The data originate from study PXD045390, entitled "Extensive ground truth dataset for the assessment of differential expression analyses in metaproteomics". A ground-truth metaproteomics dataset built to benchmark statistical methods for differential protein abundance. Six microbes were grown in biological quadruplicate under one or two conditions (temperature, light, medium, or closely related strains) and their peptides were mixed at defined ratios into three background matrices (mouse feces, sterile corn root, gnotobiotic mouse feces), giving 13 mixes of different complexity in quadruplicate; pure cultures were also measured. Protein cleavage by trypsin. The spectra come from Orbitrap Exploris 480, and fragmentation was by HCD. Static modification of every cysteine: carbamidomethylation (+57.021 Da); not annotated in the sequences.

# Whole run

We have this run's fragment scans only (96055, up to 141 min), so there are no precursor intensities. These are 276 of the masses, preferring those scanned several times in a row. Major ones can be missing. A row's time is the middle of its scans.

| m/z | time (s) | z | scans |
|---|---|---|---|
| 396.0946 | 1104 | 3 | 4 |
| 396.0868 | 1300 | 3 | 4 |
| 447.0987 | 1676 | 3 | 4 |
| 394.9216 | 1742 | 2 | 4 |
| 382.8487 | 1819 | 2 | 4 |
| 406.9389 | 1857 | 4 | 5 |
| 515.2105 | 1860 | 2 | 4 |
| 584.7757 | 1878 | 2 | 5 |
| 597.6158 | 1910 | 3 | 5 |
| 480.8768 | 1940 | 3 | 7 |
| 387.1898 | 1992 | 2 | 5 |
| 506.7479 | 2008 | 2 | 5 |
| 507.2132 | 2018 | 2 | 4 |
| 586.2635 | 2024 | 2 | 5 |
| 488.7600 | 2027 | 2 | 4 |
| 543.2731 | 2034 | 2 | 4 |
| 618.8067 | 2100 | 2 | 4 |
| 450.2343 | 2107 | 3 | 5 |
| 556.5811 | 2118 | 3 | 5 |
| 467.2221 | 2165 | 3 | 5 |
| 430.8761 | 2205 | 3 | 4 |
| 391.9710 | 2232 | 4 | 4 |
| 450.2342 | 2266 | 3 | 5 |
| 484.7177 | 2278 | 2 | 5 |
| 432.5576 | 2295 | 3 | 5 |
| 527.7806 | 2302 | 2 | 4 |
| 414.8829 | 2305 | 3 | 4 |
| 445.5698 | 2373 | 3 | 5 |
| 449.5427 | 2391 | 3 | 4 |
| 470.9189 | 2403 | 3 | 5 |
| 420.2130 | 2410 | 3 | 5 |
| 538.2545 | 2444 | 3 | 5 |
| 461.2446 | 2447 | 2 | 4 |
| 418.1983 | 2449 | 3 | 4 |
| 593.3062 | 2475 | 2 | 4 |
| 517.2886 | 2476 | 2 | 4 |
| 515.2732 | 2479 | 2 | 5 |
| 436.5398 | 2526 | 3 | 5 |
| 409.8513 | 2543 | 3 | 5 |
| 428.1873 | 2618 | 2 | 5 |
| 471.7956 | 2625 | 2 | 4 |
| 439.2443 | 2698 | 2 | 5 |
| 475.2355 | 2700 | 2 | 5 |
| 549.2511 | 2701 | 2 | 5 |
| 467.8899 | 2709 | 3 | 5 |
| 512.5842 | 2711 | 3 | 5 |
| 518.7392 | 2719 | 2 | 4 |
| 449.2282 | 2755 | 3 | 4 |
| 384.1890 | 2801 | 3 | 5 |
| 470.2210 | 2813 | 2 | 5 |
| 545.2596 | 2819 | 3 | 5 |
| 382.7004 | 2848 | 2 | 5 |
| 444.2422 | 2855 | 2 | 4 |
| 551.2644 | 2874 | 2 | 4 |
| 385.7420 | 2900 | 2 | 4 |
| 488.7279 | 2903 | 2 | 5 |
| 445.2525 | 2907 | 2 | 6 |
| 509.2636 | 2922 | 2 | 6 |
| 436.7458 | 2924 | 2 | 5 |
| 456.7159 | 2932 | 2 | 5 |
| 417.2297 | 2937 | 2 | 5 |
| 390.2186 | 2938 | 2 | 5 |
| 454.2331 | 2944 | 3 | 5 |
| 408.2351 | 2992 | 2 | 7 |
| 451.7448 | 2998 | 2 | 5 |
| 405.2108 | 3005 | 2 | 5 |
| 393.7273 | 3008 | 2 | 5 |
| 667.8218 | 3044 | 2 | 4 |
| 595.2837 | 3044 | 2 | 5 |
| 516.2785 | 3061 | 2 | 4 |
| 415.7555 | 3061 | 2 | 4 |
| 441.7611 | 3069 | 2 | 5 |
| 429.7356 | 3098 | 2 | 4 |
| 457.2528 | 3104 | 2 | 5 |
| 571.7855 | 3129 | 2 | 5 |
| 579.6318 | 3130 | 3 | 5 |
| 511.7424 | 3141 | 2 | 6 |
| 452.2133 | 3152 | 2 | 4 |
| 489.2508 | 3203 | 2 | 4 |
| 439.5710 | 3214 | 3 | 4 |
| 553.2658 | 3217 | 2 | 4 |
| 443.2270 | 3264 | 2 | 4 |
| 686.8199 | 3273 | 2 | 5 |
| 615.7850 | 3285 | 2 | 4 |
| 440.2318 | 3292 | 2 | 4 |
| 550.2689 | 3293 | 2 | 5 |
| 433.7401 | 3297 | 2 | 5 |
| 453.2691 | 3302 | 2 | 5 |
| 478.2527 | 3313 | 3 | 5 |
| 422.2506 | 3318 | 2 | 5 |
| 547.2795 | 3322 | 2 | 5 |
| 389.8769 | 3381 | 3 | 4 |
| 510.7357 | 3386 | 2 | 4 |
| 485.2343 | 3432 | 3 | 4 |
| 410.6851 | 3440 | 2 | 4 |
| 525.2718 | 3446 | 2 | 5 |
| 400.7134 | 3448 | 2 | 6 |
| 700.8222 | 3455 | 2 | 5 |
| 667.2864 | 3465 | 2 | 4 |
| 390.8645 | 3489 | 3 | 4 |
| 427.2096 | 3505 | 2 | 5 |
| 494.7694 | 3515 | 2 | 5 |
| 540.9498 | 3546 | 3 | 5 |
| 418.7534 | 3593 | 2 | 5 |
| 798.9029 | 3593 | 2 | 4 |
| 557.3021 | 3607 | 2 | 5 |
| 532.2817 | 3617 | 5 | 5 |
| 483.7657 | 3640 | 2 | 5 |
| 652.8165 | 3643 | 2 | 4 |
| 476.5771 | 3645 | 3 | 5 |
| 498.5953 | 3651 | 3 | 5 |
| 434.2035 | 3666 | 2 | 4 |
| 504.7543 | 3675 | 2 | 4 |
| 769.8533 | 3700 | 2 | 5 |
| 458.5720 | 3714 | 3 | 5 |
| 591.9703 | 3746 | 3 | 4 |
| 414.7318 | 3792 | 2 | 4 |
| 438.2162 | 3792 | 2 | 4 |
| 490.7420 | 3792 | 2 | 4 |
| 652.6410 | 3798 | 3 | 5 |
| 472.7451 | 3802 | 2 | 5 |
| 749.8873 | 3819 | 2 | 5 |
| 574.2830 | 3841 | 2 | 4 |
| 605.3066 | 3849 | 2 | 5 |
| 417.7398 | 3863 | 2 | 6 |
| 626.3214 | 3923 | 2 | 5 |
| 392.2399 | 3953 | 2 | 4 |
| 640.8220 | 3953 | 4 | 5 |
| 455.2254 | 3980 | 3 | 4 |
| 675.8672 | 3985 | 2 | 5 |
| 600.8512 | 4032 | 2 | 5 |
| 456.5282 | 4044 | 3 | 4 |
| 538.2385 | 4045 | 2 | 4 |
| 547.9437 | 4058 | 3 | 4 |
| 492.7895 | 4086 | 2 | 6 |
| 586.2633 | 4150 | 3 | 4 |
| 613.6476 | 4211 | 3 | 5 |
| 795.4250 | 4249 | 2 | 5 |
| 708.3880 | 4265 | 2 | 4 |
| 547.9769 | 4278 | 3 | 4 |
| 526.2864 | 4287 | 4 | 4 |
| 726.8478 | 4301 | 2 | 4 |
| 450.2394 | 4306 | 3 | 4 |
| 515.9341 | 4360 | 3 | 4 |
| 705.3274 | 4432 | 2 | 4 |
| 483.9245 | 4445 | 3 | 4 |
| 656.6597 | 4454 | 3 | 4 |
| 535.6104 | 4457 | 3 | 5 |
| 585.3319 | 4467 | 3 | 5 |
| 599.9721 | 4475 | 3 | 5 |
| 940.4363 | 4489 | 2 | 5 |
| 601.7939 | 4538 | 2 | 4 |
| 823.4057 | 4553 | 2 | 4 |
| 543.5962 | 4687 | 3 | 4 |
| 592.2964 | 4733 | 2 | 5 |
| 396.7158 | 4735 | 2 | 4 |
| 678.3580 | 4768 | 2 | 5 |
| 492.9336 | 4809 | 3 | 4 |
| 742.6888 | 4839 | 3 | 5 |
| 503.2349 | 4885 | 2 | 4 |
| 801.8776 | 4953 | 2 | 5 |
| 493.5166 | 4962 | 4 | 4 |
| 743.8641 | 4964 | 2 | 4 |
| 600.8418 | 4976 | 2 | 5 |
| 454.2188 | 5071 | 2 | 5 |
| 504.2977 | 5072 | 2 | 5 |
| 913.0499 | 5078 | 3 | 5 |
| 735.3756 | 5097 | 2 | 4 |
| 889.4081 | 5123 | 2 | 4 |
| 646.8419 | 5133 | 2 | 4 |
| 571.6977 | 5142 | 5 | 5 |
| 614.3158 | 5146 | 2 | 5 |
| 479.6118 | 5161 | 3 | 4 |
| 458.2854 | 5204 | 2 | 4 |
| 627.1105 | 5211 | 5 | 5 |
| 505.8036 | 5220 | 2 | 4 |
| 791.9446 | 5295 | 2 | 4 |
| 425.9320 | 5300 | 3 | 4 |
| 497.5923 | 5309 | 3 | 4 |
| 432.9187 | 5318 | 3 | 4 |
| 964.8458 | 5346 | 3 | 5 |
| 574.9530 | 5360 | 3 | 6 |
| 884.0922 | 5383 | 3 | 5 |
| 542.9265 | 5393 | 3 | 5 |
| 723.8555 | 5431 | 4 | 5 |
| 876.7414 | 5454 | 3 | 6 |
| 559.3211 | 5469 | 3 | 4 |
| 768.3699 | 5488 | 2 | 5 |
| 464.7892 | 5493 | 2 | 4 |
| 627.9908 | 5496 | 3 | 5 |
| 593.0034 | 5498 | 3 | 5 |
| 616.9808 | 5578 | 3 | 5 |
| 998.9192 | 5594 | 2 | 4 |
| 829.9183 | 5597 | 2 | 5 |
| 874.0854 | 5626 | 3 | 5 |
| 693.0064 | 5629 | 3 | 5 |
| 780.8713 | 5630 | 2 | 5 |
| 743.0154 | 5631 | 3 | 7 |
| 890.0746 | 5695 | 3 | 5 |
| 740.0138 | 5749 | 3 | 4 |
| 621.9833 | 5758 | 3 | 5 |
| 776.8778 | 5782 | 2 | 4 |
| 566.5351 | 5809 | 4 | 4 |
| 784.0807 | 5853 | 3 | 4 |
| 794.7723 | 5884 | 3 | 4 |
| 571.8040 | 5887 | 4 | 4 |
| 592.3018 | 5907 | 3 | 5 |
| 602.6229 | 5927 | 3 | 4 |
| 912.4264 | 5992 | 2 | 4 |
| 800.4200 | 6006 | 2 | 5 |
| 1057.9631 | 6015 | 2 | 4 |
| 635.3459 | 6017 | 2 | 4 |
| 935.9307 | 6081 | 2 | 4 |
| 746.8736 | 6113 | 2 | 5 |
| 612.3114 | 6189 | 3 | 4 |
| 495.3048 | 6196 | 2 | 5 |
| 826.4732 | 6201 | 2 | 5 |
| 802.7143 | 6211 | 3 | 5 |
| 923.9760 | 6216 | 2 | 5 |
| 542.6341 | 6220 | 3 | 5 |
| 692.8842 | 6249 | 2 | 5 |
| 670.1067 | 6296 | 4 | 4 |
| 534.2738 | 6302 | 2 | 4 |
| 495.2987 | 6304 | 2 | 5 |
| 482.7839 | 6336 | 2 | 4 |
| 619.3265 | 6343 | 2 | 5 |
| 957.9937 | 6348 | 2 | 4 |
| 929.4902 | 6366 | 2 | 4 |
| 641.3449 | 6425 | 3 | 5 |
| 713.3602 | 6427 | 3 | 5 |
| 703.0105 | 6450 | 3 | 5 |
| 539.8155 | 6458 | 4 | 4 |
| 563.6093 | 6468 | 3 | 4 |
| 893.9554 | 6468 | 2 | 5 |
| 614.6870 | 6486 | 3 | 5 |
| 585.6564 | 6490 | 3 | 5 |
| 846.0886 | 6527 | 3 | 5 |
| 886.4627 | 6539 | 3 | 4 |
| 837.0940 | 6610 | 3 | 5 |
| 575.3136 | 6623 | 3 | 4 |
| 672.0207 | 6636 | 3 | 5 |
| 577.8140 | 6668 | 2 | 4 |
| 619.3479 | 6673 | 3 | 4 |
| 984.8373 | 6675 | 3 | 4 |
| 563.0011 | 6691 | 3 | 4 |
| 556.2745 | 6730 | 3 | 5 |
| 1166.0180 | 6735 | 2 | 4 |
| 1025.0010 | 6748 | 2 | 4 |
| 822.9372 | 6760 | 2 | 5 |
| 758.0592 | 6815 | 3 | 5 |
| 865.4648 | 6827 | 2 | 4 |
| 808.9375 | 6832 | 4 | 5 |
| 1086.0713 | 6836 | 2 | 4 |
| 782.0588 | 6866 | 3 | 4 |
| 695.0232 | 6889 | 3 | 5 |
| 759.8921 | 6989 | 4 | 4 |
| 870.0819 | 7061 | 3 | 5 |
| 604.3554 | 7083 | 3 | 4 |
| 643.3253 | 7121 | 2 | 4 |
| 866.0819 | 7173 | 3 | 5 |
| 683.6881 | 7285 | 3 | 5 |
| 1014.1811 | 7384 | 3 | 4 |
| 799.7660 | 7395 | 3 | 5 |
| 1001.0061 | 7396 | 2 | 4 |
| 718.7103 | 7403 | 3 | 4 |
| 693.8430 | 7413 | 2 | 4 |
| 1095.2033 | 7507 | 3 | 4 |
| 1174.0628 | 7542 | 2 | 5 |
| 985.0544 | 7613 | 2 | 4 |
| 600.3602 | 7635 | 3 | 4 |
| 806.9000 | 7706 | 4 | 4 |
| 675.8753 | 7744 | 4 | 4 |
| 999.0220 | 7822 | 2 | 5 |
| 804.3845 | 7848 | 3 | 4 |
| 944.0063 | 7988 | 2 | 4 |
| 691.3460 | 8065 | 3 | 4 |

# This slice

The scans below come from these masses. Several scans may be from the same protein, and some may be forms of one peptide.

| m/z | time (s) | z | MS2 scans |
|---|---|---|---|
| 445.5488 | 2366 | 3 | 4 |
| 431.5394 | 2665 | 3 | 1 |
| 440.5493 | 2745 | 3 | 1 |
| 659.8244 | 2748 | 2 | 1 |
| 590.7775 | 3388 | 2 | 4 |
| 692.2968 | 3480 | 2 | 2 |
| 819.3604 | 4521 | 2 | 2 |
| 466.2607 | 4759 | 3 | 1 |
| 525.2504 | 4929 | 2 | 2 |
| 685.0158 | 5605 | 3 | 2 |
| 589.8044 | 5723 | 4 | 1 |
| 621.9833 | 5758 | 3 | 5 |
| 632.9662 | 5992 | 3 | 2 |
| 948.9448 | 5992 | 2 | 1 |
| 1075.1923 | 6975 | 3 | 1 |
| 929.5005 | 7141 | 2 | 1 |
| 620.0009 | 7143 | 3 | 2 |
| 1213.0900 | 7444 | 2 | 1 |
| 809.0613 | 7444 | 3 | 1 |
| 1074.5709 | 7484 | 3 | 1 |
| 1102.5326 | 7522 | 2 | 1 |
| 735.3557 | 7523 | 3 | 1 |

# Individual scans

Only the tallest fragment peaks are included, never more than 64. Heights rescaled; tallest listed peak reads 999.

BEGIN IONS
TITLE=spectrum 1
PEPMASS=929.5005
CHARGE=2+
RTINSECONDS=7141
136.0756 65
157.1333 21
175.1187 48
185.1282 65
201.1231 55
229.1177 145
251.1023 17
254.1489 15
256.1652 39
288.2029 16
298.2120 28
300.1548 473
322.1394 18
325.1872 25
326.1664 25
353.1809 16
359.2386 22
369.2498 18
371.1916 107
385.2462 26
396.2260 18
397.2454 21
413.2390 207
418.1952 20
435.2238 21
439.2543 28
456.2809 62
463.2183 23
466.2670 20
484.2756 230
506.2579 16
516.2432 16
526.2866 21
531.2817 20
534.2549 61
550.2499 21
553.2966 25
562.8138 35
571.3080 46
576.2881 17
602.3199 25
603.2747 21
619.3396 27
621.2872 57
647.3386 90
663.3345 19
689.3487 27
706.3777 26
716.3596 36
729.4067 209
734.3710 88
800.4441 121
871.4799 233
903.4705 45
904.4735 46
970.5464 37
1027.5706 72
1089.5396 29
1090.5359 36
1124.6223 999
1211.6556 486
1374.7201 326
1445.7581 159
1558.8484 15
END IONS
Likeliest peptide: DLALAYSPGVAAPCLAIR, 99%
Interpreted peaks: 136.0756 = imm. Y; 157.1333 = internal-LA-CO; 175.1187 = y_1; 185.1282 = internal-LA; 201.1231 = a_2; 229.1177 = b_2; 251.1023 = internal-YS; 254.1489 = internal-PGV; 256.1652 = internal-ALA; 288.2029 = y_2; 298.2120 = internal-LAL; 300.1548 = b_3; 322.1394 = internal-AYS; 325.1872 = internal-PGVA; 359.2386 = y_3; 369.2498 = internal-LALA; 385.2462 = a_4; 396.2260 = internal-PGVAA; 413.2390 = b_4; 435.2238 = internal-LAYS; 456.2809 = a_5; 466.2670 = b_5-H2O; 484.2756 = b_5; 562.8138 = y_11²⁺; 619.3396 = a_6; 647.3386 = b_6; 706.3777 = a_7; 716.3596 = b_7-H2O; 729.4067 = y_6; 734.3710 = b_7; 800.4441 = y_7; 871.4799 = y_8; 970.5464 = y_9; 1027.5706 = y_10; 1124.6223 = y_11; 1211.6556 = y_12; 1374.7201 = y_13; 1445.7581 = y_14; 1558.8484 = y_15

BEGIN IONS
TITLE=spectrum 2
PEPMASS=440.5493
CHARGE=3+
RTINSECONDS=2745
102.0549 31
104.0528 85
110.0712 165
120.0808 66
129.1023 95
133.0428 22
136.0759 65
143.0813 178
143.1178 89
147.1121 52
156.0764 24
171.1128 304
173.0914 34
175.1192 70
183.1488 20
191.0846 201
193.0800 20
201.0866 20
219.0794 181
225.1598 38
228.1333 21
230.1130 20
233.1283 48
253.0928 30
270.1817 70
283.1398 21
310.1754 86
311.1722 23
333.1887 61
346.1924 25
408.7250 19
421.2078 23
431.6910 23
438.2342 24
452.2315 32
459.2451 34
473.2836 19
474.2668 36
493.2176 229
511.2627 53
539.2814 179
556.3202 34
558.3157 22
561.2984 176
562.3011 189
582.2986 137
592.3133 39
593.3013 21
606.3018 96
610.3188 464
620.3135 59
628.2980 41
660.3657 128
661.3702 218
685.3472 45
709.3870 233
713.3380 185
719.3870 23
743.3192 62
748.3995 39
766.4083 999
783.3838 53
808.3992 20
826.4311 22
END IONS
Likeliest peptide: AARPDAMICTGR picked at isotope +1, 99%
Interpreted peaks: 104.0528 = imm. M; 133.0428 = imm. C(cam); 143.0813 = b_2; 175.1192 = y_1; 283.1398 = b_6-NH3²⁺; 333.1887 = y_3; 493.2176 = y_4; 511.2627 = b_5; 582.2986 = b_6; 606.3018 = y_5; 685.3472 = a_7; 713.3380 = b_7

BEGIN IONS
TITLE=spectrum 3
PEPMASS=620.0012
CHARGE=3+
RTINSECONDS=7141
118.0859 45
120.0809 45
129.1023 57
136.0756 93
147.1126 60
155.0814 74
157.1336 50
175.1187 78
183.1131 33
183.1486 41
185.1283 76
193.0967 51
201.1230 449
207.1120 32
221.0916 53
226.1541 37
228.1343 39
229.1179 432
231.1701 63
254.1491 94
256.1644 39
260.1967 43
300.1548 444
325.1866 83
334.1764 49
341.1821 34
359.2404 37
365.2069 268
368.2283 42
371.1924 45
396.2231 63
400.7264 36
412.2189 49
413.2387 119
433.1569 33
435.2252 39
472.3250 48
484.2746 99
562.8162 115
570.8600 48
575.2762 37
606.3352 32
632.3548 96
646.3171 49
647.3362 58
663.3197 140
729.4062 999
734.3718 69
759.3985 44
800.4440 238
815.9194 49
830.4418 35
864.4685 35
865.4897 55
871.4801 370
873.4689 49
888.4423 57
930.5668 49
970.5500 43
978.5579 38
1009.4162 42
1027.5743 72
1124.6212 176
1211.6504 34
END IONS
The same neutral mass as scan 1, in a different charge state and at about the same time. The peaks in common include that scan's y_6, y_7, y_8, y_9, y_10, y_11, y_11²⁺ and y_12.
Likeliest peptide: DLALAYSPGVAAPCLAIR, 99%
Interpreted peaks: 136.0756 = imm. Y; 155.0814 = internal-PG; 157.1336 = internal-LA-CO; 175.1187 = y_1; 185.1283 = internal-LA; 201.1230 = a_2; 228.1343 = internal-GVA; 229.1179 = b_2; 254.1491 = internal-PGV; 256.1644 = internal-ALA; 300.1548 = b_3; 325.1866 = internal-PGVA; 341.1821 = internal-SPGV; 359.2404 = y_3; 365.2069 = y_6²⁺; 396.2231 = internal-PGVAA; 400.7264 = y_7²⁺; 413.2387 = b_4; 472.3250 = y_4; 484.2746 = b_5; 562.8162 = y_11²⁺; 606.3352 = y_12²⁺; 632.3548 = y_5; 647.3362 = b_6; 729.4062 = y_6; 734.3718 = b_7; 800.4440 = y_7; 871.4801 = y_8; 888.4423 = b_9; 970.5500 = y_9; 1027.5743 = y_10; 1124.6212 = y_11; 1211.6504 = y_12
Likely also present: GYIENPMGM[Oxidation]LV [z=2] - 118.0859 = y_1; 221.0916 = b_2; 231.1701 = y_2; 334.1764 = b_3; 435.2252 = y_4; 663.3197 = y_6; 1009.4162 = b_9

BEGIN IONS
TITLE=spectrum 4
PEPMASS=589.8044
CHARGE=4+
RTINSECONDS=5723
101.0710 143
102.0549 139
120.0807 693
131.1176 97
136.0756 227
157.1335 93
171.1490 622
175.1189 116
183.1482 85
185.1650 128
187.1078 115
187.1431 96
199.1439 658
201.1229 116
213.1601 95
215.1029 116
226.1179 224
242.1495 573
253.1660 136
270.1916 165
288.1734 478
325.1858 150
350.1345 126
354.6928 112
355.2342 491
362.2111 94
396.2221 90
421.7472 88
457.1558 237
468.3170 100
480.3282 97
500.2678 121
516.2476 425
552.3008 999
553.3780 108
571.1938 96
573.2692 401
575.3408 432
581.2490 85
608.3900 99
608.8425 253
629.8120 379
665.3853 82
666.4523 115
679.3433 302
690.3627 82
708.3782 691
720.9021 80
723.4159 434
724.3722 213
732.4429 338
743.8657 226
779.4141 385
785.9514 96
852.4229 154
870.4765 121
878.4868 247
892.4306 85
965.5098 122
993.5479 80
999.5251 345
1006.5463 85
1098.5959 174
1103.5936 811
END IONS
Likeliest peptide: IRPLQDFEVINPEDDPRFR, 99%
Interpreted peaks: 101.0710 = imm. Q; 102.0549 = imm. E; 120.0807 = imm. F; 175.1189 = y_1; 253.1660 = b_2-NH3; 270.1916 = b_2; 288.1734 = y_4²⁺; 325.1858 = internal-INP; 362.2111 = b_6²⁺; 457.1558 = internal-PEDD; 480.3282 = b_4; 500.2678 = b_8²⁺; 516.2476 = y_8²⁺; 573.2692 = y_9²⁺; 575.3408 = y_4; 608.3900 = b_5; 629.8120 = y_10²⁺; 679.3433 = y_11²⁺; 690.3627 = y_5; 723.4159 = b_6; 743.8657 = y_12²⁺; 870.4765 = b_7; 999.5251 = b_8; 1098.5959 = b_9
Likely also present: VVIQLLPQVAPEHVAR [z=3] - 199.1439 = b_2; 666.4523 = b_6; 708.3782 = y_6; 779.4141 = y_7; 878.4868 = y_8; 1006.5463 = y_9; 1103.5936 = y_10

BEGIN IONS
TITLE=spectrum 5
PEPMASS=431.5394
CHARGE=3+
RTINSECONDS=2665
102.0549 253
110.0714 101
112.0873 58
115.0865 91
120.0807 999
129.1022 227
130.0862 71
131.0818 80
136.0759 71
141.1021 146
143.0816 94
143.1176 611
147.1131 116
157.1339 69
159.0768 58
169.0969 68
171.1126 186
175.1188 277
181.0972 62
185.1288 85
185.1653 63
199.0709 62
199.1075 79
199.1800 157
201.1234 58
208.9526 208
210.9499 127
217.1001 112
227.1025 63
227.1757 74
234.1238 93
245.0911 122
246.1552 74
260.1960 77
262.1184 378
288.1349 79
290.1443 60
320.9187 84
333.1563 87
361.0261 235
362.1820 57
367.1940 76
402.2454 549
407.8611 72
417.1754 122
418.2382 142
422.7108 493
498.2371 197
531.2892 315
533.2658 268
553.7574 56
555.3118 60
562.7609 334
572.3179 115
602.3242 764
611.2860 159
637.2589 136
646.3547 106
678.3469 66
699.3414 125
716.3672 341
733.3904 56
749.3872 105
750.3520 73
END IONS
Likeliest peptide: APECFEVERR, 70%
Interpreted peaks: 102.0549 = imm. E; 112.0873 = imm. R-NH3; 120.0807 = imm. F; 141.1021 = a_2; 169.0969 = b_2; 175.1188 = y_1; 407.8611 = y_9³⁺; 498.2371 = y_7²⁺; 553.7574 = y_8-H2O²⁺; 562.7609 = y_8²⁺; 611.2860 = y_9²⁺

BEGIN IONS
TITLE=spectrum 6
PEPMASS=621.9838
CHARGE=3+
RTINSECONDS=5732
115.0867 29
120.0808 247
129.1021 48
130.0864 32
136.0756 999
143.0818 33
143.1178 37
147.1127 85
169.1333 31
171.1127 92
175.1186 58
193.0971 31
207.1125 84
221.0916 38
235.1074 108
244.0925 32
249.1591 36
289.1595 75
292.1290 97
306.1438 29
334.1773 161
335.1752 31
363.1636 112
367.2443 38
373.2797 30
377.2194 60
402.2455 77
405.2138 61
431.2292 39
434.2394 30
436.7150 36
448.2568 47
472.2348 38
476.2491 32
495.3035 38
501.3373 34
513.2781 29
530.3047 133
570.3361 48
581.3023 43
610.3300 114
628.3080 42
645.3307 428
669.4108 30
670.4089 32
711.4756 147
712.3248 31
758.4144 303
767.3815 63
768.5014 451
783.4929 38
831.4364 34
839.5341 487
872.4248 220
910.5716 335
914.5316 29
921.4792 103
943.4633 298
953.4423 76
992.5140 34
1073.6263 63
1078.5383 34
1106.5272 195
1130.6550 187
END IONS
Likeliest peptide: RPIQDFDAYLDQLNR, 99%
Interpreted peaks: 120.0808 = imm. F; 136.0756 = imm. Y; 175.1186 = y_1; 207.1125 = internal-AY-CO; 235.1074 = internal-AY; 244.0925 = internal-QD; 289.1595 = y_2; 367.2443 = b_3; 402.2455 = y_3; 436.7150 = b_7²⁺; 472.2348 = b_8²⁺; 495.3035 = b_4; 513.2781 = y_4-NH3; 530.3047 = y_4; 610.3300 = b_5; 628.3080 = y_5-NH3; 645.3307 = y_5; 758.4144 = y_6; 872.4248 = b_7; 921.4792 = y_7; 943.4633 = b_8; 992.5140 = y_8; 1106.5272 = b_9
Likely also present: IGYAAGPIQLIK [z=2] - 147.1127 = y_1; 171.1127 = b_2; 334.1773 = b_3; 373.2797 = y_3; 405.2138 = b_4; 476.2491 = b_5; 501.3373 = y_4; 711.4756 = y_6; 768.5014 = y_7; 839.5341 = y_8; 910.5716 = y_9; 1130.6550 = y_11

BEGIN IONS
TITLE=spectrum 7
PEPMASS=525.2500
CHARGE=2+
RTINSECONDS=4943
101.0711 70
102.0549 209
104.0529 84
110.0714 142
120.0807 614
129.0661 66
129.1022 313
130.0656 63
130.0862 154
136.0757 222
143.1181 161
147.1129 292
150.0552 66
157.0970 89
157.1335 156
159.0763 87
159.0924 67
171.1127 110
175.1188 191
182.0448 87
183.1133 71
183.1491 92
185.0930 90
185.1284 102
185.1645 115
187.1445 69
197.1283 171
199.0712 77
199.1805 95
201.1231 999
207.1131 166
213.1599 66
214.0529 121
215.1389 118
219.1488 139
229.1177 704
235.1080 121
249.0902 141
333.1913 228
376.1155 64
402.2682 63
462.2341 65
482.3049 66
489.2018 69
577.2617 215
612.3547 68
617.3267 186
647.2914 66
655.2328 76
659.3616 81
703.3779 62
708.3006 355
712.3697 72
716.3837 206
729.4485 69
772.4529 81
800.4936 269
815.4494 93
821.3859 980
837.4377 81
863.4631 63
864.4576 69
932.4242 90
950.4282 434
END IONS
Likeliest peptide: VELMDEWK, 99%
Interpreted peaks: 102.0549 = imm. E; 104.0529 = imm. M; 129.1022 = y_1-H2O; 130.0862 = y_1-NH3; 147.1129 = y_1; 159.0924 = imm. W; 201.1231 = a_2; 229.1177 = b_2; 333.1913 = y_2; 376.1155 = internal-MDE; 462.2341 = y_3; 489.2018 = internal-ELMD; 577.2617 = y_4; 708.3006 = y_5; 821.3859 = y_6; 932.4242 = y_7-H2O; 950.4282 = y_7

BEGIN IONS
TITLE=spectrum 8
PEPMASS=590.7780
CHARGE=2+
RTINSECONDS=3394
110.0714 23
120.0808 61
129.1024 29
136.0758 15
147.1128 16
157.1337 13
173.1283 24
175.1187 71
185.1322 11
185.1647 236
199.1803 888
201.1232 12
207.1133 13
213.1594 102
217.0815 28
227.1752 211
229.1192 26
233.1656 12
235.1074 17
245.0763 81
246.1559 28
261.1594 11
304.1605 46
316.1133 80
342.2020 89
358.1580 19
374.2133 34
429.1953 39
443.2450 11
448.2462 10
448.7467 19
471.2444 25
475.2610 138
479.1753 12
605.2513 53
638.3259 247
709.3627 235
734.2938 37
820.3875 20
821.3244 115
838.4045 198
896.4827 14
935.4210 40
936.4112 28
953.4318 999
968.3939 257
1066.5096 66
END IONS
Likeliest peptide: VIFSEGEDER, 99%
Interpreted peaks: 120.0808 = imm. F; 175.1187 = y_1; 185.1647 = a_2; 213.1594 = b_2; 304.1605 = y_2; 316.1133 = internal-EGE; 605.2513 = y_5; 734.2938 = y_6; 821.3244 = y_7; 968.3939 = y_8
Likely also present: LIDEAYTQAR [z=2] - 227.1752 = b_2; 246.1559 = y_2; 342.2020 = b_3; 374.2133 = y_3; 471.2444 = b_4; 475.2610 = y_4; 638.3259 = y_5; 709.3627 = y_6; 838.4045 = y_7; 953.4318 = y_8; 1066.5096 = y_9

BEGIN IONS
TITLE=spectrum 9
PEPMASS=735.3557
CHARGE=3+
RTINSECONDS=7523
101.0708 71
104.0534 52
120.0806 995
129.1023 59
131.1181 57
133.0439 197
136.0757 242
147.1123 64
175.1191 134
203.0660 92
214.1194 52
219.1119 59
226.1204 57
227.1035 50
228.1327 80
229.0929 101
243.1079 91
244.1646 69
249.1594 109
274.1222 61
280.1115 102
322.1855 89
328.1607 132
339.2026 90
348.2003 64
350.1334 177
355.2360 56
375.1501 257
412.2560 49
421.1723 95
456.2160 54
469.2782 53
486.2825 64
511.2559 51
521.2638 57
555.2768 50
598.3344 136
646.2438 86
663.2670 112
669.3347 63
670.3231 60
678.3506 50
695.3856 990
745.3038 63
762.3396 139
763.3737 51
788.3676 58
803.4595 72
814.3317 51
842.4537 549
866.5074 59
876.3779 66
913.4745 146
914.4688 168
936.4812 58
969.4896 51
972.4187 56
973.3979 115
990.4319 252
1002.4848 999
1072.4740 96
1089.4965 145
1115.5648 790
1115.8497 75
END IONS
Likeliest peptide: SDFANQVNNVLCFPYIFR, 99%
Interpreted peaks: 101.0708 = imm. Q; 120.0806 = imm. F; 133.0439 = imm. C(cam); 136.0757 = imm. Y; 175.1191 = y_1; 203.0660 = b_2; 214.1194 = internal-VN; 219.1119 = internal-FA; 228.1327 = internal-QV; 229.0929 = internal-NN; 243.1079 = internal-NQ; 274.1222 = internal-LC; 322.1855 = y_2; 328.1607 = internal-VNN; 348.2003 = y_5²⁺; 350.1334 = b_3; 421.1723 = b_4; 456.2160 = internal-NQVN; 598.3344 = y_4; 646.2438 = b_6-NH3; 663.2670 = b_6; 678.3506 = y_5-NH3; 695.3856 = y_5; 745.3038 = b_7-NH3; 762.3396 = b_7; 842.4537 = y_6; 876.3779 = b_8; 972.4187 = b_9-H2O; 973.3979 = b_9-NH3; 990.4319 = b_9; 1002.4848 = y_7; 1072.4740 = b_10-NH3; 1089.4965 = b_10; 1115.5648 = y_8

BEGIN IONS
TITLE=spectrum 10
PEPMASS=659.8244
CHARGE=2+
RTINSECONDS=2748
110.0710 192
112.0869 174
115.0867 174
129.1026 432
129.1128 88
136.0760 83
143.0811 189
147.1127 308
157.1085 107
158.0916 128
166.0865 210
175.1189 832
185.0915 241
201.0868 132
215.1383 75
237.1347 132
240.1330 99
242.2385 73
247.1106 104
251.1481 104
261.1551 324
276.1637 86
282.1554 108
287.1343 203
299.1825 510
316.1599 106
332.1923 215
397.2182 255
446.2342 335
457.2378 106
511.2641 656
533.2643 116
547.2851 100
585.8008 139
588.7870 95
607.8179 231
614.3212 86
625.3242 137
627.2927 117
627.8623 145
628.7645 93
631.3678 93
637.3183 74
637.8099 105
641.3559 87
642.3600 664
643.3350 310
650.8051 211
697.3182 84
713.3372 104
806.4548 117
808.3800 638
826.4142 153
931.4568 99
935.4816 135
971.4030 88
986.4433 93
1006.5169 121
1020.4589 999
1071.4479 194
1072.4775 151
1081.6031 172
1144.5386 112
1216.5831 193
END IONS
Likeliest peptide: AARPDAMICTGR, 99%
Interpreted peaks: 112.0869 = imm. R-NH3; 115.0867 = a_2; 129.1128 = imm. R; 143.0811 = b_2; 157.1085 = y_1-H2O; 158.0916 = y_1-NH3; 175.1189 = y_1; 282.1554 = b_3-NH3; 299.1825 = b_3; 316.1599 = y_3-NH3; 511.2641 = b_5; 588.7870 = y_10²⁺; 650.8051 = p-H2O²⁺; 713.3372 = b_7; 808.3800 = y_7; 826.4142 = b_8; 986.4433 = b_9; 1020.4589 = y_9; 1144.5386 = b_11

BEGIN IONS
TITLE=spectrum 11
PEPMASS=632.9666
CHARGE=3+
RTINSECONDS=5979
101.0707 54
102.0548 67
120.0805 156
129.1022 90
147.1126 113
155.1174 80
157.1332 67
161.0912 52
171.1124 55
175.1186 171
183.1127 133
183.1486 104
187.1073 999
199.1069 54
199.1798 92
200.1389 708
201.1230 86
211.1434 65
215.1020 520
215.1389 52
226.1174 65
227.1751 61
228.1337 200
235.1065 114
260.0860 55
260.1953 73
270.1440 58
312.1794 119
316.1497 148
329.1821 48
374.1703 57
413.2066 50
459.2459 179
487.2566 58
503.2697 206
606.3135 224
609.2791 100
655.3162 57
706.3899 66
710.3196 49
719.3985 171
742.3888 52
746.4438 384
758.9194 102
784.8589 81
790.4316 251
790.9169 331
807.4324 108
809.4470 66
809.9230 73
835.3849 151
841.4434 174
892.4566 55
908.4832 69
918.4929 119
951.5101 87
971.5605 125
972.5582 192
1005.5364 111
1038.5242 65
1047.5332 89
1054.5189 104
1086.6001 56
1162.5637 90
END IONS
Likeliest peptide: NLTSGDFDEQALFFHR, 99%
Interpreted peaks: 101.0707 = imm. Q; 102.0548 = imm. E; 120.0805 = imm. F; 175.1186 = y_1; 200.1389 = a_2; 228.1337 = b_2; 260.0860 = internal-SGD; 312.1794 = y_2; 329.1821 = b_3; 459.2459 = y_3; 606.3135 = y_4; 655.3162 = y_10²⁺; 719.3985 = y_5; 784.8589 = y_13²⁺; 790.4316 = y_6; 835.3849 = y_14²⁺; 918.4929 = y_7; 1047.5332 = y_8; 1162.5637 = y_9

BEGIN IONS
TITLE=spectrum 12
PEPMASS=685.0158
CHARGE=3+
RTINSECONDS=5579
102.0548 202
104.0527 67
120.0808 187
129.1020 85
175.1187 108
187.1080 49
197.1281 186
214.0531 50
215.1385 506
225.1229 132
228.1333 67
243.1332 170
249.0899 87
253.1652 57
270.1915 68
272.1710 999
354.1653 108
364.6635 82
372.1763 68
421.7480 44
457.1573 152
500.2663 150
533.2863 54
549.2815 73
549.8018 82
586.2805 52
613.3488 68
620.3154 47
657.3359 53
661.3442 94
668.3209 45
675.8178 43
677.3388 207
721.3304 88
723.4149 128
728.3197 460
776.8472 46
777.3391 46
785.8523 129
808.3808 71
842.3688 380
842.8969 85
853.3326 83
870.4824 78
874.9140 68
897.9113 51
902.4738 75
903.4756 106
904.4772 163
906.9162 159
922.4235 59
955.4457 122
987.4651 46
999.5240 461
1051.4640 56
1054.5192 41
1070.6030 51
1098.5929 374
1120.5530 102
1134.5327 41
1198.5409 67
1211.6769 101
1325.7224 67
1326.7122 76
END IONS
Compared with scan 4, this peptide measures about 303.16 Da lighter. The peaks in common include scan 4's b_2, b_6, b_7, b_8, b_8²⁺, b_9 and y_1. Moved by the same mass, divided by the ion's charge: scan 4's y_4 to 272.1710 (y_2 here), y_8²⁺ to 364.6635 (y_6²⁺ here).
Likeliest peptide: IRPLQDFEVINPEDDPR, 99%
Interpreted peaks: 102.0548 = imm. E; 120.0808 = imm. F; 175.1187 = y_1; 228.1333 = internal-IN; 253.1652 = b_2-NH3; 270.1915 = b_2; 272.1710 = y_2; 364.6635 = y_6²⁺; 457.1573 = internal-PEDD; 500.2663 = b_8²⁺; 549.8018 = b_9²⁺; 723.4149 = b_6; 728.3197 = y_6; 842.3688 = y_7; 870.4824 = b_7; 955.4457 = y_8; 999.5240 = b_8; 1054.5192 = y_9; 1070.6030 = a_9; 1098.5929 = b_9; 1211.6769 = b_10; 1325.7224 = b_11
Likely also present: EIELEDKFENMGAQM[Oxidation]VR [z=3] - 243.1332 = b_2; 372.1763 = b_3; 549.2815 = y_4; 620.3154 = y_5; 677.3388 = y_6; 808.3808 = y_7; 922.4235 = y_8; 1051.4640 = y_9; 1198.5409 = y_10

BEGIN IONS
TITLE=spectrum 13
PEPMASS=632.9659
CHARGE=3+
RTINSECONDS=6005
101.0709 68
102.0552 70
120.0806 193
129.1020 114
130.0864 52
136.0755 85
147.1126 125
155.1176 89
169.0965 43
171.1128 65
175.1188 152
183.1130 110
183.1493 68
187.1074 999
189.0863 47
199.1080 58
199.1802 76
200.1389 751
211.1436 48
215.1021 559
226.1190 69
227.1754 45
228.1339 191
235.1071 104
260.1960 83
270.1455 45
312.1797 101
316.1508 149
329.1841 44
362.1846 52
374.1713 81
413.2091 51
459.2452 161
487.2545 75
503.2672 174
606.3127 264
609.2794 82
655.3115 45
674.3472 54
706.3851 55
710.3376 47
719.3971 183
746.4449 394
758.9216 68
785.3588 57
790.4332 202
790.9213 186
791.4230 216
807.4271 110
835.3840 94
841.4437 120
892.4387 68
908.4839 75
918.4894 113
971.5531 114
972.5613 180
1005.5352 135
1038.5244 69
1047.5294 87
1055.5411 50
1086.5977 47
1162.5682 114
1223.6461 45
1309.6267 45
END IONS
The same precursor as scan 11 and at about the same time. Recurring here: scan 11's y_4, y_5, y_6, y_7, y_8, y_9, y_10²⁺ and y_14²⁺.
Likeliest peptide: NLTSGDFDEQALFFHR, 99%
Interpreted peaks: 101.0709 = imm. Q; 102.0552 = imm. E; 120.0806 = imm. F; 175.1188 = y_1; 200.1389 = a_2; 228.1339 = b_2; 312.1797 = y_2; 329.1841 = b_3; 459.2452 = y_3; 606.3127 = y_4; 655.3115 = y_10²⁺; 719.3971 = y_5; 790.4332 = y_6; 835.3840 = y_14²⁺; 918.4894 = y_7; 1047.5294 = y_8; 1162.5682 = y_9; 1309.6267 = y_10

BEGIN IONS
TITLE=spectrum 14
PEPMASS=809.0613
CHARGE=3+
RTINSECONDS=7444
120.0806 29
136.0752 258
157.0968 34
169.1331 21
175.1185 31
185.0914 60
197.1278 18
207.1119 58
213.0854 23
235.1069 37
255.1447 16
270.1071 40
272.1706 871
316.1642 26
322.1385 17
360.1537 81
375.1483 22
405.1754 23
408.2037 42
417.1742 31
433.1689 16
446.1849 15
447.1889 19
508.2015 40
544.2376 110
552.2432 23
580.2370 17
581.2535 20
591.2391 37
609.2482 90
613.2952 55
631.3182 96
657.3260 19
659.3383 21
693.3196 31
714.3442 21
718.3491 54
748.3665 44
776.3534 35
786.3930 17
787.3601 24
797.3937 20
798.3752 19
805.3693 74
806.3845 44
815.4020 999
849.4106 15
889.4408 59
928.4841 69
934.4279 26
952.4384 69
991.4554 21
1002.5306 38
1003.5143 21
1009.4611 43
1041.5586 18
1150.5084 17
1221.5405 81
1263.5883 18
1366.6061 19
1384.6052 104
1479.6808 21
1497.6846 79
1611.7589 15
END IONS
Likeliest peptide: AYSGETPVFGPDYLIPSPFDPR, 99%
Interpreted peaks: 120.0806 = imm. F; 136.0752 = imm. Y; 157.0968 = internal-PS-CO; 169.1331 = internal-PV-CO; 175.1185 = y_1; 185.0914 = internal-PS; 197.1278 = internal-PV; 207.1119 = a_2; 213.0854 = internal-PD; 235.1069 = b_2; 255.1447 = y_2-NH3; 270.1071 = internal-GPD; 272.1706 = y_2; 316.1642 = y_5²⁺; 322.1385 = b_3; 360.1537 = internal-PFD; 375.1483 = internal-SGET; 408.2037 = y_7²⁺; 417.1742 = internal-FGPD; 433.1689 = internal-GPDY; 447.1889 = internal-SPFD; 508.2015 = b_5; 544.2376 = internal-PSPFD; 581.2535 = a_6; 591.2391 = b_6-H2O; 609.2482 = b_6; 613.2952 = internal-PVFGPD; 631.3182 = y_5; 718.3491 = y_6; 787.3601 = b_8-H2O; 797.3937 = y_7-H2O; 798.3752 = y_7-NH3; 805.3693 = b_8; 815.4020 = y_7; 928.4841 = y_8; 934.4279 = b_9-H2O; 952.4384 = b_9; 991.4554 = b_10-H2O; 1009.4611 = b_10; 1221.5405 = b_12; 1384.6052 = b_13; 1479.6808 = b_14-H2O; 1497.6846 = b_14

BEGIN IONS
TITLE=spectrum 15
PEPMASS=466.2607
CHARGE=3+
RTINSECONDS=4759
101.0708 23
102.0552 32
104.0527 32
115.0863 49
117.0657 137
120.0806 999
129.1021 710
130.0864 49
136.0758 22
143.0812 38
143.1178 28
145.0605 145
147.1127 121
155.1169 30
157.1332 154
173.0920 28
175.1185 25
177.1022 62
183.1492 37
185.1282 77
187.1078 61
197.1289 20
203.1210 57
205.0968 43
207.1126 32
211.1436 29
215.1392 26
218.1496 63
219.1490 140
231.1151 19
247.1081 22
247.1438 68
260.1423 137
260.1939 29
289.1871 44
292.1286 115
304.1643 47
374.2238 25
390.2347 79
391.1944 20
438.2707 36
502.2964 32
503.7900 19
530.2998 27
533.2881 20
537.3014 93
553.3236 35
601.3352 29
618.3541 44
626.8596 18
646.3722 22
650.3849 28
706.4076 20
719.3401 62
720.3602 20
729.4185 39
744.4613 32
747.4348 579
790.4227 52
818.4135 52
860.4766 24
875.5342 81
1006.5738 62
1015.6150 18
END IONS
Likeliest peptide: SGFVMKPIFTAAK, 99%
Interpreted peaks: 104.0527 = imm. M; 115.0863 = internal-AA-CO; 117.0657 = a_2; 120.0806 = imm. F; 129.1021 = y_1-H2O; 130.0864 = y_1-NH3; 143.0812 = internal-AA; 145.0605 = b_2; 147.1127 = y_1; 173.0920 = internal-TA; 177.1022 = internal-GF-CO; 183.1492 = internal-PI-CO; 187.1078 = y_4-NH3²⁺; 203.1210 = internal-VM-CO; 205.0968 = internal-GF; 211.1436 = internal-PI; 218.1496 = y_2; 219.1490 = internal-FV-CO; 231.1151 = internal-VM; 247.1438 = internal-FV; 260.1423 = internal-MK; 289.1871 = y_3; 292.1286 = b_3; 304.1643 = internal-GFV; 374.2238 = y_7²⁺; 390.2347 = y_4; 391.1944 = b_4; 438.2707 = y_8²⁺; 503.7900 = y_9²⁺; 530.2998 = internal-PIFTA; 537.3014 = y_5; 553.3236 = y_10²⁺; 601.3352 = internal-PIFTAA; 626.8596 = y_11²⁺; 650.3849 = y_6; 747.4348 = y_7; 860.4766 = b_8; 875.5342 = y_8; 1006.5738 = y_9

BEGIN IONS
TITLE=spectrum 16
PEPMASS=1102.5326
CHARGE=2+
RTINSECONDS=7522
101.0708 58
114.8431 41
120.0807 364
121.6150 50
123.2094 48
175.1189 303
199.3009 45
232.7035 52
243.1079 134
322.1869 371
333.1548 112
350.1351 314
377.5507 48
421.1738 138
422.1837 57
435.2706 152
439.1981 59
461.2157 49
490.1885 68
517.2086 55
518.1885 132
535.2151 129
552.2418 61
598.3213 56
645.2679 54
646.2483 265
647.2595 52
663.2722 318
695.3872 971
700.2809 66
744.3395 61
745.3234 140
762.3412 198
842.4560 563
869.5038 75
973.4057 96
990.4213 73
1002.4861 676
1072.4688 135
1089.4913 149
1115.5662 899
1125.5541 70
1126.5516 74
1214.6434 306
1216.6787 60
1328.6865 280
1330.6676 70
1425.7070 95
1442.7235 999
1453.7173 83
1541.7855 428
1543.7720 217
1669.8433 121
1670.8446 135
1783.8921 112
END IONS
The same neutral mass as scan 9, in a different charge state and at about the same time. The peaks in common include scan 9's b_9, b_10, y_1, y_2, y_5, y_6, y_7 and y_8.
Likeliest peptide: SDFANQVNNVLCFPYIFR, 99%
Interpreted peaks: 101.0708 = imm. Q; 120.0807 = imm. F; 175.1189 = y_1; 243.1079 = internal-NQ; 322.1869 = y_2; 333.1548 = internal-FAN; 350.1351 = b_3; 421.1738 = b_4; 435.2706 = y_3; 461.2157 = internal-FANQ; 517.2086 = b_5-H2O; 518.1885 = b_5-NH3; 535.2151 = b_5; 645.2679 = b_6-H2O; 646.2483 = b_6-NH3; 663.2722 = b_6; 695.3872 = y_5; 762.3412 = b_7; 842.4560 = y_6; 973.4057 = b_9-NH3; 990.4213 = b_9; 1002.4861 = y_7; 1072.4688 = b_10-NH3; 1089.4913 = b_10; 1115.5662 = y_8; 1214.6434 = y_9; 1328.6865 = y_10; 1425.7070 = y_11-NH3; 1442.7235 = y_11; 1541.7855 = y_12; 1669.8433 = y_13; 1670.8446 = y_13 M+1; 1783.8921 = y_14

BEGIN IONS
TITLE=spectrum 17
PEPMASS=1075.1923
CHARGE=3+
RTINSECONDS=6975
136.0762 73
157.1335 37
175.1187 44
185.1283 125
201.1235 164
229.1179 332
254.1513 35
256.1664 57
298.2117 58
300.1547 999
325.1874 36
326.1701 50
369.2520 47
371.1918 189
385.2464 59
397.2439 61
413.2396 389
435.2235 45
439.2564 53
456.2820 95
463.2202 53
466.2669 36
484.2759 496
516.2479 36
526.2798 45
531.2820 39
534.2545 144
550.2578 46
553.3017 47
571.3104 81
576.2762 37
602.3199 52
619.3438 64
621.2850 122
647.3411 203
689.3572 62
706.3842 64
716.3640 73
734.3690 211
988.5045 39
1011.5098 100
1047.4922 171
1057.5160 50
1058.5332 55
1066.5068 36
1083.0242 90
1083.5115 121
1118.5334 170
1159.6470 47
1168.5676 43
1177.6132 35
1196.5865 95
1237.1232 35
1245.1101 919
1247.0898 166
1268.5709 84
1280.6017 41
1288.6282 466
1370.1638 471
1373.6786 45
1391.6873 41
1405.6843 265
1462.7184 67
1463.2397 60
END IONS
Likeliest peptide: DLALAYSPGVAAPCLAIRDNPEMAAEYTSR picked at isotope +1, 90%
Interpreted peaks: 136.0762 = imm. Y; 157.1335 = internal-LA-CO; 175.1187 = y_1; 185.1283 = internal-LA; 201.1235 = a_2; 229.1179 = b_2; 254.1513 = internal-PGV; 256.1664 = internal-ALA; 298.2117 = internal-LAL; 300.1547 = b_3; 325.1874 = internal-PGVA; 369.2520 = internal-LALA; 385.2464 = a_4; 413.2396 = b_4; 435.2235 = internal-LAYS; 456.2820 = a_5; 466.2669 = b_5-H2O; 484.2759 = b_5; 619.3438 = a_6; 647.3411 = b_6; 716.3640 = b_7-H2O; 734.3690 = b_7; 1047.4922 = y_18²⁺; 1058.5332 = b_11; 1083.0242 = y_19²⁺; 1118.5334 = y_20²⁺; 1196.5865 = y_22²⁺; 1245.1101 = y_23²⁺; 1268.5709 = y_11; 1288.6282 = y_24²⁺; 1370.1638 = y_25²⁺; 1405.6843 = y_26²⁺

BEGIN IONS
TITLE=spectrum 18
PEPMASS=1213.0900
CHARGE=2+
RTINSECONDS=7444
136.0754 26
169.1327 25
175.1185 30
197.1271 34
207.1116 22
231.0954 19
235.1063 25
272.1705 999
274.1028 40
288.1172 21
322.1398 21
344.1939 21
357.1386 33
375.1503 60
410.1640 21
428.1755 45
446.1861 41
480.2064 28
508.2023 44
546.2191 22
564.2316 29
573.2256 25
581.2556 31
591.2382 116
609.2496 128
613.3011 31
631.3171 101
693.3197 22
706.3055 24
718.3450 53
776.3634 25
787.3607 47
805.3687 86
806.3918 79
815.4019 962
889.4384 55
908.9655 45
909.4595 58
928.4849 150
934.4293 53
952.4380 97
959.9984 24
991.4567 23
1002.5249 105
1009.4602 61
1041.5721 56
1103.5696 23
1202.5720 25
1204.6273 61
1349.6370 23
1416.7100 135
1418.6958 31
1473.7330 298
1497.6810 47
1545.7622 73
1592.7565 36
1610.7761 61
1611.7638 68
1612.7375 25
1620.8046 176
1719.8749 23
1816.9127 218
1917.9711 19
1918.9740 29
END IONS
The same neutral mass as scan 14, in a different charge state and at about the same time. Recurring here: scan 14's b_10, b_14, y_1, y_2, y_5, y_6, y_7 and y_8.
Likeliest peptide: AYSGETPVFGPDYLIPSPFDPR, 99%
Interpreted peaks: 136.0754 = imm. Y; 169.1327 = internal-PV-CO; 175.1185 = y_1; 197.1271 = internal-PV; 207.1116 = a_2; 231.0954 = internal-ET; 235.1063 = b_2; 272.1705 = y_2; 274.1028 = internal-SGE; 288.1172 = internal-GET; 322.1398 = b_3; 344.1939 = internal-PVF; 375.1503 = internal-SGET; 480.2064 = a_5; 508.2023 = b_5; 581.2556 = a_6; 591.2382 = b_6-H2O; 609.2496 = b_6; 613.3011 = y_5-H2O; 631.3171 = y_5; 706.3055 = b_7; 718.3450 = y_6; 787.3607 = b_8-H2O; 805.3687 = b_8; 815.4019 = y_7; 908.9655 = y_16²⁺; 909.4595 = y_16²⁺ M+1; 928.4849 = y_8; 934.4293 = b_9-H2O; 952.4380 = b_9; 991.4567 = b_10-H2O; 1009.4602 = b_10; 1041.5721 = y_9; 1204.6273 = y_10; 1416.7100 = y_12; 1473.7330 = y_13; 1497.6810 = b_14; 1592.7565 = b_15-H2O; 1610.7761 = b_15; 1620.8046 = y_14; 1719.8749 = y_15; 1816.9127 = y_16; 1917.9711 = y_17; 1918.9740 = y_17 M+1

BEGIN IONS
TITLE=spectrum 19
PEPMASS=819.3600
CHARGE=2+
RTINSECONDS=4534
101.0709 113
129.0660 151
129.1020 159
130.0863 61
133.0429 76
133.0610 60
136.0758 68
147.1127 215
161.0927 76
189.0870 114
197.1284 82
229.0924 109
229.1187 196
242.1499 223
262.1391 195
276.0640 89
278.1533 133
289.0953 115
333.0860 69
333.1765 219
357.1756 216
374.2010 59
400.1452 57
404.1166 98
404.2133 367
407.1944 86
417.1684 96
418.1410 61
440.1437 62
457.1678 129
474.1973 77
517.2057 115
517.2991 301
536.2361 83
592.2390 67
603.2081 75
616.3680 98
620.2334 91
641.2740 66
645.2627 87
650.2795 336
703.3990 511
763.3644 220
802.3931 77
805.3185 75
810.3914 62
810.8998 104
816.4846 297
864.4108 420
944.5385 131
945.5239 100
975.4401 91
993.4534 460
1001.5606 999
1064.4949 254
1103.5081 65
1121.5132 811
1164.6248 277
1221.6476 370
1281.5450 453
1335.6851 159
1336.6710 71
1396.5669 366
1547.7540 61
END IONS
Likeliest peptide: GALDCGAETINEEMK, 99%
Interpreted peaks: 101.0709 = a_2; 129.0660 = b_2; 129.1020 = y_1-H2O; 130.0863 = y_1-NH3; 133.0429 = imm. C(cam); 147.1127 = y_1; 229.1187 = internal-LD; 242.1499 = b_3; 276.0640 = internal-DC; 278.1533 = y_2; 289.0953 = internal-CGA; 333.0860 = internal-DCG; 357.1756 = b_4; 407.1944 = y_3; 418.1410 = internal-CGAE; 517.2057 = b_5; 536.2361 = y_4; 641.2740 = y_11²⁺; 645.2627 = b_7; 650.2795 = y_5; 763.3644 = y_6; 864.4108 = y_7; 975.4401 = y_8-H2O; 993.4534 = y_8; 1064.4949 = y_9; 1103.5081 = y_10-H2O; 1121.5132 = y_10; 1281.5450 = y_11; 1396.5669 = y_12
Likely also present: TSNNGYGQISVLAADK [z=2] - 189.0870 = b_2; 262.1391 = y_2; 333.1765 = y_3; 404.2133 = y_4; 417.1684 = b_4; 517.2991 = y_5; 616.3680 = y_6; 703.3990 = y_7; 816.4846 = y_8; 944.5385 = y_9; 1001.5606 = y_10; 1164.6248 = y_11; 1221.6476 = y_12; 1335.6851 = y_13

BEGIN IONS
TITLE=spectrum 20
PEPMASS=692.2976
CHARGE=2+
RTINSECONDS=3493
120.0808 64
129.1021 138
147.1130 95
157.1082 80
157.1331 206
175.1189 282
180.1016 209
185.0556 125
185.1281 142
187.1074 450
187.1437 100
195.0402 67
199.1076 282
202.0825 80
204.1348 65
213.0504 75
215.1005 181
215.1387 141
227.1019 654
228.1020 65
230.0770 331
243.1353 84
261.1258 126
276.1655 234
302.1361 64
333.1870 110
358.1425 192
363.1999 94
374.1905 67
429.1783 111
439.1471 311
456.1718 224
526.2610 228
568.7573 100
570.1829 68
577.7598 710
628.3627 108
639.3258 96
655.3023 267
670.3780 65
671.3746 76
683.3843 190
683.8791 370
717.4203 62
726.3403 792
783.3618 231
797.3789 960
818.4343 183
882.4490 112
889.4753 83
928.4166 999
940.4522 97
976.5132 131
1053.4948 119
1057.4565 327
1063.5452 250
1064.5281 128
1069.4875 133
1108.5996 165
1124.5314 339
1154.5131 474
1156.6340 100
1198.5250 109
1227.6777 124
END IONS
Likeliest peptide: DNPEMAAEYTSR, 99%
Interpreted peaks: 157.1082 = y_1-H2O; 175.1189 = y_1; 199.1076 = internal-PE-CO; 202.0825 = a_2; 213.0504 = b_2-NH3; 227.1019 = internal-PE; 230.0770 = b_2; 358.1425 = internal-PEM; 363.1999 = y_3; 429.1783 = internal-PEMA; 439.1471 = b_4-NH3; 456.1718 = b_4; 526.2610 = y_4; 568.7573 = y_10-H2O²⁺; 570.1829 = b_5-NH3; 577.7598 = y_10²⁺; 655.3023 = y_5; 726.3403 = y_6; 797.3789 = y_7; 928.4166 = y_8; 1057.4565 = y_9; 1154.5131 = y_10

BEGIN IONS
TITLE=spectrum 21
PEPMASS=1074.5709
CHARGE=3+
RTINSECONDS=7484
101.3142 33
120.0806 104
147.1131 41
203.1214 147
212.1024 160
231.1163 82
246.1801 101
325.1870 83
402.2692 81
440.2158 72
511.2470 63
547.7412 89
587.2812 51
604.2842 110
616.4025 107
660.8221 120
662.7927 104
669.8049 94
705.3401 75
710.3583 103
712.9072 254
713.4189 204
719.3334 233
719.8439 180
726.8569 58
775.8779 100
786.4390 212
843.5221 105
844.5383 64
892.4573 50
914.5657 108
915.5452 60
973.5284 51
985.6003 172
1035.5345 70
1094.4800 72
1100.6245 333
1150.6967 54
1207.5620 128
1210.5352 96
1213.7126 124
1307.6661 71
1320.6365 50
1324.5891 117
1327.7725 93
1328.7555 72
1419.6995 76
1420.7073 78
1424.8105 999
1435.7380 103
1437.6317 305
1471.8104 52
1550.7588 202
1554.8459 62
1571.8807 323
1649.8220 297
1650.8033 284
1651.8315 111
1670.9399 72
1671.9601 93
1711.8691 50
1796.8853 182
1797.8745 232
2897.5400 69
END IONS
Likeliest peptide: VMPDTTLHDEANLLVFPNLDAANITLGVVK picked at isotope +1, 90%
Interpreted peaks: 120.0806 = imm. F; 147.1131 = y_1; 203.1214 = a_2; 212.1024 = internal-PN; 231.1163 = b_2; 246.1801 = y_2; 325.1870 = internal-PNL; 402.2692 = y_4; 440.2158 = internal-PNLD; 511.2470 = internal-PNLDA; 616.4025 = y_6; 662.7927 = b_12²⁺; 712.9072 = y_14²⁺; 719.3334 = b_13²⁺; 775.8779 = b_14²⁺; 786.4390 = y_15²⁺; 843.5221 = y_8; 914.5657 = y_9; 985.6003 = y_10; 1100.6245 = y_11; 1210.5352 = b_11; 1213.7126 = y_12; 1324.5891 = b_12; 1327.7725 = y_13; 1424.8105 = y_14; 1550.7588 = b_14; 1554.8459 = y_15-NH3; 1571.8807 = y_15; 1649.8220 = b_15; 1670.9399 = y_16; 1796.8853 = b_16; 1797.8745 = b_16 M+1

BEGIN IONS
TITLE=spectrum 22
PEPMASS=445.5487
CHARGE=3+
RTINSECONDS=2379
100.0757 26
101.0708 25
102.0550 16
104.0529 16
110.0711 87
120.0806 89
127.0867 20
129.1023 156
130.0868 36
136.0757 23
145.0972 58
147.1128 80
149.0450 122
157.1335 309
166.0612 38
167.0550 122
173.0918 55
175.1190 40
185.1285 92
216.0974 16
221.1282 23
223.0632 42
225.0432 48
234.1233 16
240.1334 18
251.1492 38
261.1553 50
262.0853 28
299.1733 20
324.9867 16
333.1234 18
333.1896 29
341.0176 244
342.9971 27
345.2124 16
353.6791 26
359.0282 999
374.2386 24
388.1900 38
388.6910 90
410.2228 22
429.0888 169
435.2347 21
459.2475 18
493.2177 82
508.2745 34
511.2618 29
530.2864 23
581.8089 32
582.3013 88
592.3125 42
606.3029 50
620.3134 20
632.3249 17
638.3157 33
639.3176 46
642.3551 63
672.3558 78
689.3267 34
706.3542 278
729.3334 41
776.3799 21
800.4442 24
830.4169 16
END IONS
Relative to scan 10, this peptide measures about 15.99 Da heavier. The peaks in common include scan 10's b_5 and y_1. Moved by the same mass: that scan's b_7 to 729.3334.
Likeliest peptide: AARPDAM[Oxidation]ICTGR, 90%
Interpreted peaks: 104.0529 = imm. M; 175.1190 = y_1; 333.1896 = y_3; 493.2177 = y_4; 511.2618 = b_5; 582.3013 = b_6; 606.3029 = y_5; 729.3334 = b_7
Likely also present: ALNM[Oxidation]AINK [z=2] - 147.1128 = y_1; 185.1285 = b_2; 261.1553 = y_2; 299.1733 = b_3; 374.2386 = y_3; 592.3125 = y_5; 706.3542 = y_6

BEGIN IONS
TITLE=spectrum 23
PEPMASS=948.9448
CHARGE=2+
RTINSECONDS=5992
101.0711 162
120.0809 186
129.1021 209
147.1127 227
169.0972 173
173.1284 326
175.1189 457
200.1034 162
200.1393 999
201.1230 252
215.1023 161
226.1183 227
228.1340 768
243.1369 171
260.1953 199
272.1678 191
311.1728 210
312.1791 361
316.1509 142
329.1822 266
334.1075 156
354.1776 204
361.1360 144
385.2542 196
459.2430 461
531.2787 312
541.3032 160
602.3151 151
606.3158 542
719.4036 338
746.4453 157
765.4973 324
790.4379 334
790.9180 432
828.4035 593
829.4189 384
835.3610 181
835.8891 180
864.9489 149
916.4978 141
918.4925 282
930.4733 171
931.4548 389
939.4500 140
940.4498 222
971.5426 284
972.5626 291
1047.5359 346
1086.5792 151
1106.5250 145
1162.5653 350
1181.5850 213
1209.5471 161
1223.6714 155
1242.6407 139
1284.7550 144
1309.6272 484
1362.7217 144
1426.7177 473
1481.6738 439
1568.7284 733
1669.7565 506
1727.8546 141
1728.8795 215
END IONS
Same neutral mass as scan 13, in a different charge state and at about the same time. Shared peaks include scan 13's y_3, y_4, y_5, y_6, y_7, y_8, y_9 and y_10.
Likeliest peptide: NLTSGDFDEQALFFHR, 99%
Interpreted peaks: 101.0711 = imm. Q; 120.0809 = imm. F; 175.1189 = y_1; 200.1034 = internal-QA; 200.1393 = a_2; 228.1340 = b_2; 311.1728 = b_3-H2O; 312.1791 = y_2; 329.1822 = b_3; 361.1360 = internal-TSGD; 459.2430 = y_3; 606.3158 = y_4; 719.4036 = y_5; 790.4379 = y_6; 918.4925 = y_7; 1047.5359 = y_8; 1162.5653 = y_9; 1309.6272 = y_10; 1481.6738 = y_12; 1568.7284 = y_13; 1669.7565 = y_14

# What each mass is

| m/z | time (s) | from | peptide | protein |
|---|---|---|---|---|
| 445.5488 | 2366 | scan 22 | AARPDAM[Oxidation]ICTGR | dme |
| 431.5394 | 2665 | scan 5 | APECFEVERR (uncertain) | dme, if the peptide is right |
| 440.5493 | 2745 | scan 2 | AARPDAMICTGR picked at isotope +1 | dme |
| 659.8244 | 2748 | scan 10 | AARPDAMICTGR | dme |
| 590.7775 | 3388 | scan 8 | VIFSEGEDER | dme |
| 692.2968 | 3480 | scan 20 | DNPEMAAEYTSR | dme |
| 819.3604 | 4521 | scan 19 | GALDCGAETINEEMK | dme |
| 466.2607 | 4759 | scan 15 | SGFVMKPIFTAAK | dme |
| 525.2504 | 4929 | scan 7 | VELMDEWK | dme |
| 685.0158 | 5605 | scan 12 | IRPLQDFEVINPEDDPR | dme |
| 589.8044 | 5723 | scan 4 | IRPLQDFEVINPEDDPRFR | dme |
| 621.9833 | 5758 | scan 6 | RPIQDFDAYLDQLNR | dme |
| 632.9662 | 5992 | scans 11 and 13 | NLTSGDFDEQALFFHR | dme |
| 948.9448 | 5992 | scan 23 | NLTSGDFDEQALFFHR | dme |
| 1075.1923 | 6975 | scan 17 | DLALAYSPGVAAPCLAIRDNPEMAAEYTSR picked at isotope +1 | dme |
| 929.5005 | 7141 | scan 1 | DLALAYSPGVAAPCLAIR | dme |
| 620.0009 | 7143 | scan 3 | DLALAYSPGVAAPCLAIR | dme |
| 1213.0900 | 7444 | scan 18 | AYSGETPVFGPDYLIPSPFDPR | dme |
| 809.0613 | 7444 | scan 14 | AYSGETPVFGPDYLIPSPFDPR | dme |
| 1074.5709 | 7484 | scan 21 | VMPDTTLHDEANLLVFPNLDAANITLGVVK picked at isotope +1 | - |
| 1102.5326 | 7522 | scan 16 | SDFANQVNNVLCFPYIFR | dme |
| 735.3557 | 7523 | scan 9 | SDFANQVNNVLCFPYIFR | dme |

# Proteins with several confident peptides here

- Scans 1, 2, 3, 4, 6, 7, 8, 9, 10, 11, 12, 13, 14, 15, 16, 17, 18, 19, 20, 22 and 23: 14 peptides of NADP-dependent malic enzyme (dme, Q1MFW3, Rhizobium johnstonii). These scans cover residues 12-27, 47-76, 243-250, 312-356, 378-399, 420-434, 439-451, 458-467 and 503-521 of its 770 residues. Scan 5 may belong here too.